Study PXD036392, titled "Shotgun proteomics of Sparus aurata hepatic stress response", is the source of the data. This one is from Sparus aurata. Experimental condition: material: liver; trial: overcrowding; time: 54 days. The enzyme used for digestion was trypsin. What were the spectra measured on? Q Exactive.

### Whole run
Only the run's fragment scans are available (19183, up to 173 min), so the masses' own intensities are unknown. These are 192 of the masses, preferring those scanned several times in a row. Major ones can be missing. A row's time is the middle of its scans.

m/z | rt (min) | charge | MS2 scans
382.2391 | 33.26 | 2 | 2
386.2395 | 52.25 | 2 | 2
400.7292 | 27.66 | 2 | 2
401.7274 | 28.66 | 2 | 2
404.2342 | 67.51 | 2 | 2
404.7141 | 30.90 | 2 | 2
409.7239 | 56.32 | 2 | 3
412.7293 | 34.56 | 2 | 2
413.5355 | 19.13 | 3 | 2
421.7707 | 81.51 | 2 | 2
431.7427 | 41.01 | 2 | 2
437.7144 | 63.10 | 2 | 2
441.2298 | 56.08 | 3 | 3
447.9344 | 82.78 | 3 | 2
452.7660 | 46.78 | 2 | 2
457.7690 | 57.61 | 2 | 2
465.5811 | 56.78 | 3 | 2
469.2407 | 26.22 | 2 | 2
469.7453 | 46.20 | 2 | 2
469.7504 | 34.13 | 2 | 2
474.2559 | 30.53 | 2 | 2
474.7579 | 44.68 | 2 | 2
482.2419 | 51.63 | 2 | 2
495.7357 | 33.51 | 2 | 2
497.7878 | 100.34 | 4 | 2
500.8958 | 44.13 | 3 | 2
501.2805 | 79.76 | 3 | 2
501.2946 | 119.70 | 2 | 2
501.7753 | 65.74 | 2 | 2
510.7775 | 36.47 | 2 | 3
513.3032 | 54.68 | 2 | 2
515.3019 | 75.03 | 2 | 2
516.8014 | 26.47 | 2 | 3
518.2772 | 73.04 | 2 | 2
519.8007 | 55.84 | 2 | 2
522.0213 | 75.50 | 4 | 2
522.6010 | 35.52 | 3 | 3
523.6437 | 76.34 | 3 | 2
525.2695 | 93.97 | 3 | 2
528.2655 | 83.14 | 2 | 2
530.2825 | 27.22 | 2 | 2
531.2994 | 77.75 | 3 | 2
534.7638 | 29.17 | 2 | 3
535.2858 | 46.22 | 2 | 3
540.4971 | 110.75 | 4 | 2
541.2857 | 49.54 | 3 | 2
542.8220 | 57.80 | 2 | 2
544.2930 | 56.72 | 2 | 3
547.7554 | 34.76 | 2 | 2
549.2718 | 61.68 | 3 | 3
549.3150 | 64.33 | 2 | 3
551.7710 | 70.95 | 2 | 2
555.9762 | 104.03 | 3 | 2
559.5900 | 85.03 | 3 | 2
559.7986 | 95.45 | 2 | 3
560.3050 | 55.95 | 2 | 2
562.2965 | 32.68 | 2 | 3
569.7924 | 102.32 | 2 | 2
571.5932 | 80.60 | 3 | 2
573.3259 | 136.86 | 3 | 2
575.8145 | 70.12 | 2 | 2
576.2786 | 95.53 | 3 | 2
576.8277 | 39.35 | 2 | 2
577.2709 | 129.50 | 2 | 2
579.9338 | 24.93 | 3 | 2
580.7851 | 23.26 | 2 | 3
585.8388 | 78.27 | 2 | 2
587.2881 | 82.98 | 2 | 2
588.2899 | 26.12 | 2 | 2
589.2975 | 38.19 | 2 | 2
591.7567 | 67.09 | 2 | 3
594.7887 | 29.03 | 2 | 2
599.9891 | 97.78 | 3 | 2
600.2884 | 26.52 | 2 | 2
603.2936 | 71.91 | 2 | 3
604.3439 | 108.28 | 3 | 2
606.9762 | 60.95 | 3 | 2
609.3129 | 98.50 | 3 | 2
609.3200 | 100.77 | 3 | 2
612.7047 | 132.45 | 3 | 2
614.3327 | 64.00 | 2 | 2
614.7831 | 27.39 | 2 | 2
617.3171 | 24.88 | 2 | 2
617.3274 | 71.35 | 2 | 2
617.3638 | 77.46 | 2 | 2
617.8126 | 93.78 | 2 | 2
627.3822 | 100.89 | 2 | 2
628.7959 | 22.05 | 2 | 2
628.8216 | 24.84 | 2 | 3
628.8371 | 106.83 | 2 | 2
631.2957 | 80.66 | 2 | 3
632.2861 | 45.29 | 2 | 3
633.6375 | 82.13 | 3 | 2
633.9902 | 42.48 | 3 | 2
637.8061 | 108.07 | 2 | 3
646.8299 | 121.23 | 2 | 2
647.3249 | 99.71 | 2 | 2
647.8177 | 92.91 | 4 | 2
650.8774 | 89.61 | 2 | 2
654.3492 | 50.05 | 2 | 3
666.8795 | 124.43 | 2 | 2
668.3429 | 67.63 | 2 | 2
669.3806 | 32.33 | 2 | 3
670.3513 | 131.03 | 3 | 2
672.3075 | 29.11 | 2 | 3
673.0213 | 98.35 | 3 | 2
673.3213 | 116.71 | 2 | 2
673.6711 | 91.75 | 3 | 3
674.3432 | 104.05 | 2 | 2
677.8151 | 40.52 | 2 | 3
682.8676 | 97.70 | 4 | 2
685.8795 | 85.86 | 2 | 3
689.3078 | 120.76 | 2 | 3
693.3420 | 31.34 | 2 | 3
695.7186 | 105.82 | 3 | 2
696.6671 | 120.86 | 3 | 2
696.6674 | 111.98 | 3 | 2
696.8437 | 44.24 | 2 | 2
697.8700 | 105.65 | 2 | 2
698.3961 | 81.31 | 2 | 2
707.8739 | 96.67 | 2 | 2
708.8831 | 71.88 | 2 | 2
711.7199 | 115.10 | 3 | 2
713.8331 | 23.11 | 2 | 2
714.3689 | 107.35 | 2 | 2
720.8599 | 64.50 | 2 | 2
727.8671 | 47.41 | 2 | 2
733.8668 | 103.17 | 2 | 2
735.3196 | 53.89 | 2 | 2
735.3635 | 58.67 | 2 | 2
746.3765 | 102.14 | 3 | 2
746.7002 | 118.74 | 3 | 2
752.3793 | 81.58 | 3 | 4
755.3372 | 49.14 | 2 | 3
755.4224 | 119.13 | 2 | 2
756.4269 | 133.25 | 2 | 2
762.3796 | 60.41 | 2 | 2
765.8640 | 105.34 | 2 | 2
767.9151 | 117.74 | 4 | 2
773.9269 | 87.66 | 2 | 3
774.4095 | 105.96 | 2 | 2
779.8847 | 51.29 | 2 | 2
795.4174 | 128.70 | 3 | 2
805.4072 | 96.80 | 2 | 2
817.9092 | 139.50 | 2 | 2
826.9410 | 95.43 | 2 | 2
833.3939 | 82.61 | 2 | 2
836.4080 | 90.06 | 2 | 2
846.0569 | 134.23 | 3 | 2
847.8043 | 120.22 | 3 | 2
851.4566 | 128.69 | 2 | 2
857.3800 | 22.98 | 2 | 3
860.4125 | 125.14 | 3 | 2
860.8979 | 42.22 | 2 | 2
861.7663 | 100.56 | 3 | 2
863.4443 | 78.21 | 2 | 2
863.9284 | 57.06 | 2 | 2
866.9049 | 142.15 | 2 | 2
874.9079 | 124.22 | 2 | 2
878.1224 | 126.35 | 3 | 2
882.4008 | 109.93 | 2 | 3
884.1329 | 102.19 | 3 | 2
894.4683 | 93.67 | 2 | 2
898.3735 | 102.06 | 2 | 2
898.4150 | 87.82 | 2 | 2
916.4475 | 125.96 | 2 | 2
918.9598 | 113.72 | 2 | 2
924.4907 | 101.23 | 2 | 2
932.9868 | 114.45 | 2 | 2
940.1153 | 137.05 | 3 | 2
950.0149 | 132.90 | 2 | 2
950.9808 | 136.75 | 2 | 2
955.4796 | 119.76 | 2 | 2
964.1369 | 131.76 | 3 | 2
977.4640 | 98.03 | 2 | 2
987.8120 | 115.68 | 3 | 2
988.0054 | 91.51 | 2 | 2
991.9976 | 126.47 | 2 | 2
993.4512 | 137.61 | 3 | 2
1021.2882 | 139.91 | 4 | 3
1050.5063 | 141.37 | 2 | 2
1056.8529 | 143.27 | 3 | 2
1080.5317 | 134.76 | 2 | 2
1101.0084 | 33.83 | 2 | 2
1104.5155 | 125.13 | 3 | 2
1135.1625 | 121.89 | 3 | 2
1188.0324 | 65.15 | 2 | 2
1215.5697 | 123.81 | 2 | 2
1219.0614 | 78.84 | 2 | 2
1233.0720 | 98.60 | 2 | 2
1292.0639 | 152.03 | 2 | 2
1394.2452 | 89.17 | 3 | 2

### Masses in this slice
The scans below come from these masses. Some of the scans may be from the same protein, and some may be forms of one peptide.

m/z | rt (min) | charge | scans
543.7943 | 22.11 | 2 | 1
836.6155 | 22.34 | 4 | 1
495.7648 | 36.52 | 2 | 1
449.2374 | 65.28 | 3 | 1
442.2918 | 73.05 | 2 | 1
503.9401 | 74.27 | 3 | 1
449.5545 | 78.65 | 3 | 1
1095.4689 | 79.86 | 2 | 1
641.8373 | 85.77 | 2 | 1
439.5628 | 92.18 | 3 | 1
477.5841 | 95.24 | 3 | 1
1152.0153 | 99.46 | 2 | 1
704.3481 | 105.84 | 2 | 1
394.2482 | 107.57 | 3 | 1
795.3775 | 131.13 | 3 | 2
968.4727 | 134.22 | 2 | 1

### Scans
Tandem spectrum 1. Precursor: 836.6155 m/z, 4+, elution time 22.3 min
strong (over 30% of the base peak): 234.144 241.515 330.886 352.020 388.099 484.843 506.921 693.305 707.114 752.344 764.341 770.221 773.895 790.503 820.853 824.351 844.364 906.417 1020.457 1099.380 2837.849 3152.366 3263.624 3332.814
Proposed peptide: TPSSSSTTYHEHYHAPPAEQDNAAASQEDSK
ID confidence: 0.60
Source protein: Ubiquinone biosynthesis protein (COQ9, A0A2D1CM49), if the peptide is right
Fragment matches: 764.341 y7 | 234.144 y2 | 820.853 y16-NH3(2+) | 1020.457 y10 | 693.305 y6 | 906.417 y9

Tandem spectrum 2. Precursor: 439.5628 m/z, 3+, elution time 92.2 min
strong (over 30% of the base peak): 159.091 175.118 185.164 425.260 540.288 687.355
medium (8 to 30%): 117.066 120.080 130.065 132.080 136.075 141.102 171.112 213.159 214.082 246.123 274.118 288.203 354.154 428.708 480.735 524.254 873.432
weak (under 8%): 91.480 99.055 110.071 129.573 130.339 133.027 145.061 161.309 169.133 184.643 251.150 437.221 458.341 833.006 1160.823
Proposed peptide: VLGSSWFDHIR
ID confidence: 0.99
Source protein: Sulfotransferase (LOC115575714, A0A671Z0J8)
Fragment matches: 687.355 y5 | 159.091 Imm-W | 185.164 a2 | 425.260 y3 | 540.288 y4 | 175.118 y1 | 246.123 internal-SW-CO | 274.118 internal-SW | 873.432 y6 | 428.708 y6-NH3(2+) | 288.203 y2 | 117.066 internal-GS-CO | 120.080 Imm-F | 171.112 internal-LG | 480.735 y7(2+) | 213.159 b2 | 524.254 y8(2+) | 110.071 Imm-H | 437.221 y6(2+) | 145.061 internal-GS | 251.150 internal-HI

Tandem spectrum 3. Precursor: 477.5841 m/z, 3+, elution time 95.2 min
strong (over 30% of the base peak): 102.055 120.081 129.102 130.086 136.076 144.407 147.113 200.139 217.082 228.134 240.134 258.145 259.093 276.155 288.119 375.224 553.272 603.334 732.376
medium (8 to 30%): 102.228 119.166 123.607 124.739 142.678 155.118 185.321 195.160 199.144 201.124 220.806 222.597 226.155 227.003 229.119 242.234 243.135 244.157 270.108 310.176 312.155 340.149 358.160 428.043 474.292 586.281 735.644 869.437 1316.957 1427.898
Proposed peptide: NLSEAAIEEVVEK
ID confidence: 0.99
Source protein: Sulfotransferase (LOC115575714, A0A671Z0J8)
Fragment matches: 200.139 a2 | 288.119 internal-SEA | 732.376 y6 | 375.224 y3 | 258.145 y2-H2O | 603.334 y5 | 147.113 y1 | 102.055 Imm-E | 129.102 y1-H2O | 276.155 y2 | 228.134 b2 | 130.086 y1-NH3 | 358.160 internal-EEV | 586.281 b6 | 474.292 y4 | 270.108 internal-SEA-H2O | 340.149 internal-EEV-H2O

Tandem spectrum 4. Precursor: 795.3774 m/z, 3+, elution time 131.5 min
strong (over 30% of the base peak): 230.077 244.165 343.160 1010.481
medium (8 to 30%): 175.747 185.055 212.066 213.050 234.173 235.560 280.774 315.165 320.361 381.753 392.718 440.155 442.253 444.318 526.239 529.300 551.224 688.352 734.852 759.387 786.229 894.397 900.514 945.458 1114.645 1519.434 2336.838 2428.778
Proposed peptide: DNIVSYYHFSNVWADVETPK
ID confidence: 0.90
Source protein: a variant or close relative of Sulfotransferase (LOC115575714, A0A671Z0J8)
Fragment matches: 230.077 b2 | 343.160 b3 | 244.165 y2 | 759.387 y7 | 212.066 b2-H2O | 945.458 y8 | 315.165 a3 | 213.050 b2-NH3 | 688.352 y6 | 551.224 internal-SYYH

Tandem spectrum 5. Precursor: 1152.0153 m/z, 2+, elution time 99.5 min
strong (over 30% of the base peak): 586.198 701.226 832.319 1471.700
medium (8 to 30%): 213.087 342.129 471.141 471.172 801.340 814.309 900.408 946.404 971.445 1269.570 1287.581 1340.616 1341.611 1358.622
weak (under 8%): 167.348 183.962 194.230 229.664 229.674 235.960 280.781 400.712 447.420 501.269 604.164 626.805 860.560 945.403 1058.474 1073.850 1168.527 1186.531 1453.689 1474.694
Proposed peptide: YEEELHVASQTALPDEEDDL
ID confidence: 0.90
Source protein: GTP-binding nuclear protein Ran (RAN, A0A671V8D0)
Fragment matches: 832.319 y7 | 701.226 internal-PDEEDD | 1471.700 b13 | 586.198 internal-PDEED | 900.408 b7 | 471.172 internal-PDEE | 814.309 y7-H2O | 1358.622 b12 | 971.445 b8 | 342.129 internal-PDE | 213.087 internal-PD | 801.340 b6 | 1341.611 b12-H2O isotope | 1340.616 b12-H2O | 1269.570 b11-H2O | 1287.581 b11 | 946.404 y8 isotope | 1453.689 b13-H2O | 945.403 y8 | 1186.531 b10 | 1058.474 b9 | 1168.527 b10-H2O

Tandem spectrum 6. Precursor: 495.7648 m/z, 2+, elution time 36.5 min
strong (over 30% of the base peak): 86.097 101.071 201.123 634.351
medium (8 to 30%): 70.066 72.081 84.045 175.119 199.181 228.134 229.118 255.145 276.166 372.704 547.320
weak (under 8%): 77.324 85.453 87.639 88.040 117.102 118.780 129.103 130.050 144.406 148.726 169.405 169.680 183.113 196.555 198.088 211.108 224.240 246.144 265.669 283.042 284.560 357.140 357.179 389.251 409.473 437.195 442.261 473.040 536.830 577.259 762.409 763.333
Proposed peptide: DLQSGTLTR
ID confidence: 0.99
Source protein: 2-oxo-4-hydroxy-4-carboxy-5-ureidoimidazoline decarboxylase (urad, A0A671TX04)
Fragment matches: 201.123 a2 | 86.097 Imm-L/I | 634.351 y6 | 101.071 Imm-Q | 229.118 b2 | 84.045 Imm-Q-NH3 | 175.119 y1 | 547.320 y5 | 372.704 y7-H2O(2+) | 276.166 y2 | 211.108 b2-H2O | 762.409 y7 | 389.251 y3 | 88.040 a1 | 357.179 b3

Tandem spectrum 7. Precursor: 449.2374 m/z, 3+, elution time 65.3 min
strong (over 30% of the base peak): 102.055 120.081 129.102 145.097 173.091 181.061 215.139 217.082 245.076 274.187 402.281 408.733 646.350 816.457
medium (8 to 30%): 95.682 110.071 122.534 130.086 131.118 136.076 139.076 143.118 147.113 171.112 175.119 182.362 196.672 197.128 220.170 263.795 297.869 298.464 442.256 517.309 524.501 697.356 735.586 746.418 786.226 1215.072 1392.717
Proposed peptide: DELTAAVEDVRK
ID confidence: 0.99
Source protein: Catenin alpha-1 (ctnna1, A0A671TZE5)
Fragment matches: 217.082 a2 | 245.076 b2 | 816.457 y7 | 129.102 y1-H2O | 402.281 y3 | 408.733 y7(2+) | 102.055 Imm-E | 646.350 y5 | 147.113 y1 | 517.309 y4 | 130.086 y1-NH3

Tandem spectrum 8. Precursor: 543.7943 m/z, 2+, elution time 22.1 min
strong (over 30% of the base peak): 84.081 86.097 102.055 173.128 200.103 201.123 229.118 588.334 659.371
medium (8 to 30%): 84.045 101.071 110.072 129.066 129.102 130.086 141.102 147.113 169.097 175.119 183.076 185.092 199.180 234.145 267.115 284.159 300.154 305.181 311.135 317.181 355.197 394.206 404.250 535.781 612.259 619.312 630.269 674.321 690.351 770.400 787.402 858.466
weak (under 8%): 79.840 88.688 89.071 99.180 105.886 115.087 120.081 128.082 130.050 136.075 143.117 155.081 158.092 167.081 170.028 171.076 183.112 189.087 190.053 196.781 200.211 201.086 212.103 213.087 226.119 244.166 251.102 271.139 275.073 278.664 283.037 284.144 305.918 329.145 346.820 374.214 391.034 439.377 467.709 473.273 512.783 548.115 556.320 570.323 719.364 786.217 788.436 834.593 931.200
Proposed peptide: VEAQAPSVASK
ID confidence: 0.99
Source protein: Poly [ADP-ribose] polymerase (PARP1, A0A671XE96)
Fragment matches: 201.123 a2 | 588.334 y6 | 229.118 b2 | 659.371 y7 | 84.081 Imm-K-NH3 | 102.055 Imm-E | 858.466 y9 | 129.102 y1-H2O | 147.113 y1 | 84.045 Imm-E-H2O | 101.071 Imm-Q | 130.086 y1-NH3 | 311.135 internal-EAQ-H2O | 300.154 b3 | 305.181 y3 | 234.145 y2 | 770.400 y8-NH3 | 355.197 internal-APSV | 284.159 internal-PSV | 404.250 y4 | 271.139 internal-AQA | 329.145 internal-EAQ | 570.323 y6-H2O | 473.273 y5-H2O

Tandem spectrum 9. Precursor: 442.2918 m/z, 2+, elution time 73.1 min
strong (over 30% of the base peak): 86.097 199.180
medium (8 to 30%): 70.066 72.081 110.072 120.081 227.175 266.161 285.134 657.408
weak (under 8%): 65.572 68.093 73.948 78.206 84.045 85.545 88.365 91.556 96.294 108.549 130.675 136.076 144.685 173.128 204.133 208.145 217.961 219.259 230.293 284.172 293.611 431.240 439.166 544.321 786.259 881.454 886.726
Proposed peptide: LILLFHK
ID confidence: 0.95
Source protein: Protein S100-A1-like (LOC115566668, A0A671W834)
Fragment matches: 86.097 Imm-L/I | 199.180 a2 | 120.081 Imm-F | 227.175 b2 | 110.072 Imm-H | 266.161 y2-H2O | 285.134 internal-FH | 657.408 y5 | 544.321 y4 | 284.172 y2 | 431.240 y3

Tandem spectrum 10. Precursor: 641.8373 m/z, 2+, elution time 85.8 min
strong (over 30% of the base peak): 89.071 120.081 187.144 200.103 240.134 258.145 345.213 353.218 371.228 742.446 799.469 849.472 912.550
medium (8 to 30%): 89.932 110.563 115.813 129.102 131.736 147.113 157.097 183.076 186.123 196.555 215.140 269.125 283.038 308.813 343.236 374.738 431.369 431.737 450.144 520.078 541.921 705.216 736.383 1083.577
Proposed peptide: AQSFIYIDPTK
ID confidence: 0.99
Source protein: Uncharacterized protein (LOC115568978, A0A671UC62)
Fragment matches: 345.213 y3 | 120.081 Imm-F | 200.103 b2 | 849.472 y7 | 183.076 b2-NH3 | 129.102 y1-H2O | 147.113 y1 | 1083.577 y9 | 269.125 b3-H2O | 736.383 y6

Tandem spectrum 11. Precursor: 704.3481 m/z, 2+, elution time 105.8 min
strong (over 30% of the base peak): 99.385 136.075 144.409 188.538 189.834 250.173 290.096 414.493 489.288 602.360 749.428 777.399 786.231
Proposed peptide: DDSNNLFSVQLR
ID confidence: 0.60
Source protein: Presequence protease, mitochondrial (PITRM1, A0A671YWV9), if the peptide is right
Fragment matches: 749.428 y6 | 602.360 y5 | 290.096 a3

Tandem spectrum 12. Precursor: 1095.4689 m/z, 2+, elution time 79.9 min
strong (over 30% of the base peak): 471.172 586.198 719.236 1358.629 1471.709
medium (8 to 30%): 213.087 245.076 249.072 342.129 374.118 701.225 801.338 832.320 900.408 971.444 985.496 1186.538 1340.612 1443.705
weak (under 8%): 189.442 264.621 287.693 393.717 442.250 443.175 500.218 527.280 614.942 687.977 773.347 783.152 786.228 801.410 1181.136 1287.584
Against scan 5, this peptide measures about 113.09 Da lighter. The peaks in common include that scan's b6, b7, b8, b10, b11, b12 and b13. Moved by the same mass: that scan's y7 to 719.236 (y6 here), y8 to 832.320 (y7 here).
Proposed peptide: YEEELHVASQTALPDEEDD
ID confidence: 0.90
Source protein: GTP-binding nuclear protein Ran (RAN, A0A671V8D0)
Fragment matches: 719.236 y6 | 471.172 internal-PDEE | 1471.709 b13 | 586.198 internal-PDEED | 1358.629 b12 | 900.408 b7 | 342.129 internal-PDE | 213.087 internal-PD | 801.338 b6 | 1340.612 b12-H2O | 832.320 y7 | 971.444 b8 | 701.225 y6-H2O | 1186.538 b10 | 1443.705 a13 | 374.118 internal-DEE | 249.072 y2 | 245.076 internal-DE | 773.347 a6 | 1287.584 b11

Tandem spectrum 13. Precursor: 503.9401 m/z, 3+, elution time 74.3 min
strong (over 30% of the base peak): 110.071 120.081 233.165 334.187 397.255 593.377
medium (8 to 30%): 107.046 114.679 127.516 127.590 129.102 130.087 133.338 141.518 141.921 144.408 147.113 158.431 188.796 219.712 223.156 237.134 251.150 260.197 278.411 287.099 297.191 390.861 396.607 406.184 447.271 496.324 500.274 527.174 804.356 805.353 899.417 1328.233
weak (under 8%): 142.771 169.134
Proposed peptide: LFQEDNGLPVHIK
ID confidence: 0.99
Source protein: Cytochrome c oxidase subunit 7A1, mitochondrial (LOC115575458, A0A671TVL1)
Fragment matches: 593.377 y5 | 120.081 Imm-F | 110.071 Imm-H | 334.187 internal-PVH | 397.255 y3 | 233.165 a2 | 251.150 internal-HI | 223.156 internal-HI-CO | 260.197 y2 | 130.087 y1-NH3 | 129.102 y1-H2O | 447.271 internal-LPVH | 287.099 internal-DNG | 297.191 y5(2+) | 496.324 y4 | 237.134 internal-VH | 804.356 b7 | 899.417 b8-H2O | 147.113 y1

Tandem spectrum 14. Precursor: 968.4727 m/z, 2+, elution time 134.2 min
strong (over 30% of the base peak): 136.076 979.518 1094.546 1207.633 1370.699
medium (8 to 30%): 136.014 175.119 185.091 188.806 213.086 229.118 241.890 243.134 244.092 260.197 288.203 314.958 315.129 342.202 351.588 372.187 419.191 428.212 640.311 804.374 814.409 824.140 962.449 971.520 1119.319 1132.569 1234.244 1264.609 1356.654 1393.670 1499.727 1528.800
Proposed peptide: YTTAEYIDSLQSFEIR
ID confidence: 0.90
Source protein: a variant or close relative of Sulfotransferase (LOC115575714, A0A671Z0J8)
Fragment matches: 1094.546 y9 | 1207.633 y10 | 1370.699 y11 | 136.076 Imm-Y | 979.518 y8 | 175.119 y1 | 419.191 b4-H2O | 1499.727 y12 | 243.134 internal-EI | 229.118 internal-ID | 288.203 y2

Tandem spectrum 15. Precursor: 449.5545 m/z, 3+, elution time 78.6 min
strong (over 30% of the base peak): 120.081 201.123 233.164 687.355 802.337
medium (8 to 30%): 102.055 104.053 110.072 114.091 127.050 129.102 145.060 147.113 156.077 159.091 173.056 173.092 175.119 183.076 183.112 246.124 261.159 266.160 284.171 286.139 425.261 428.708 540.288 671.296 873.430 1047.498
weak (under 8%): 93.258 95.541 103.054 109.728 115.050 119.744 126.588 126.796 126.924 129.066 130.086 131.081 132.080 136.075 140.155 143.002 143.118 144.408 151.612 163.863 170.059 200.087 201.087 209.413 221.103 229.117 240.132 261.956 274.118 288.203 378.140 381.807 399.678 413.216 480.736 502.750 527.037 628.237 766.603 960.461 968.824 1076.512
Proposed peptide: VEASSWFDHIR
ID confidence: 0.99
Source protein: a variant or close relative of Sulfotransferase (LOC115575714, A0A671Z0J8)
Fragment matches: 120.081 Imm-F | 687.355 y5 | 201.123 a2 | 110.072 Imm-H | 159.091 Imm-W | 425.261 y3 | 873.430 y6 | 540.288 y4 | 102.055 Imm-E | 175.119 y1 | 1047.498 y8 | 173.092 internal-EA-CO | 183.076 internal-EA-H2O | 428.708 y6-NH3(2+) | 246.124 internal-SW-CO | 960.461 y7 | 480.736 y7(2+) | 288.203 y2 | 229.117 b2 | 274.118 internal-SW | 201.087 internal-EA

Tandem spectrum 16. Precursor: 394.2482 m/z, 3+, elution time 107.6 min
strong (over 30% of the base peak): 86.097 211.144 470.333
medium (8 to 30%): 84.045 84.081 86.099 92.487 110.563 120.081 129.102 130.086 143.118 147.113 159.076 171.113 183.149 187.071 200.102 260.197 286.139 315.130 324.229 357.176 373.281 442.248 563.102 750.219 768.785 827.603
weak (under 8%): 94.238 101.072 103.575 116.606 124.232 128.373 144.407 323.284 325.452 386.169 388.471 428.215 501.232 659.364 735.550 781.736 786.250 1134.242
Proposed peptide: AVDAQLLPLIK
ID confidence: 0.99
Source protein: Large ribosomal subunit protein eL6 (RPL6, A0A671YLF6)
Fragment matches: 86.097 Imm-L/I | 470.333 y4 | 260.197 y2 | 143.118 a2 | 84.045 Imm-Q-NH3 | 147.113 y1 | 129.102 y1-H2O | 171.113 b2 | 84.081 Imm-K-NH3 | 324.229 internal-LLP | 286.139 b3 | 315.130 internal-DAQ | 130.086 y1-NH3 | 357.176 b4 | 373.281 y3 | 101.072 Imm-Q | 428.215 internal-DAQL

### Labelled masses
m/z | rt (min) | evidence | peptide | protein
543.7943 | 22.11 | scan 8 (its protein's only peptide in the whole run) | VEAQAPSVASK | PARP1 (rests on one peptide)
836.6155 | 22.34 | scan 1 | TPSSSSTTYHEHYHAPPAEQDNAAASQEDSK (uncertain) | COQ9, if the peptide is right
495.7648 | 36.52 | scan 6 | DLQSGTLTR | urad
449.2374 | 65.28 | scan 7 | DELTAAVEDVRK | ctnna1
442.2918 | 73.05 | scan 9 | LILLFHK | Protein S100-A1-like (A0A671W834)
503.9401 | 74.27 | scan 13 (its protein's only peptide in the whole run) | LFQEDNGLPVHIK | Cytochrome c oxidase subunit 7A1, mitochondrial (A0A671TVL1) (rests on one peptide)
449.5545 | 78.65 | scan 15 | VEASSWFDHIR | a variant or close relative of Sulfotransferase (A0A671Z0J8)
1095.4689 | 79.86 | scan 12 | YEEELHVASQTALPDEEDD | RAN
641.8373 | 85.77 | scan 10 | AQSFIYIDPTK | Uncharacterized protein (A0A671UC62)
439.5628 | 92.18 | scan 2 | VLGSSWFDHIR | Sulfotransferase (A0A671Z0J8)
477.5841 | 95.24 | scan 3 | NLSEAAIEEVVEK | Sulfotransferase (A0A671Z0J8)
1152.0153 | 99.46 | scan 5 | YEEELHVASQTALPDEEDDL | RAN
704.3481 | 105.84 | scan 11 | DDSNNLFSVQLR (uncertain) | PITRM1, if the peptide is right
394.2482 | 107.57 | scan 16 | AVDAQLLPLIK | RPL6
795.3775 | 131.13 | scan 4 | DNIVSYYHFSNVWADVETPK | a variant or close relative of Sulfotransferase (A0A671Z0J8)
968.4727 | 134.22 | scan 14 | YTTAEYIDSLQSFEIR | a variant or close relative of Sulfotransferase (A0A671Z0J8)

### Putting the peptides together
- Scans 2, 3, 4, 14 and 15: 5 peptides of Sulfotransferase (LOC115575714, A0A671Z0J8) or of its close relatives.
- Scans 5 and 12: 2 peptides of GTP-binding nuclear protein Ran (RAN, A0A671V8D0). These scans cover residues 213-232 of its 232 residues.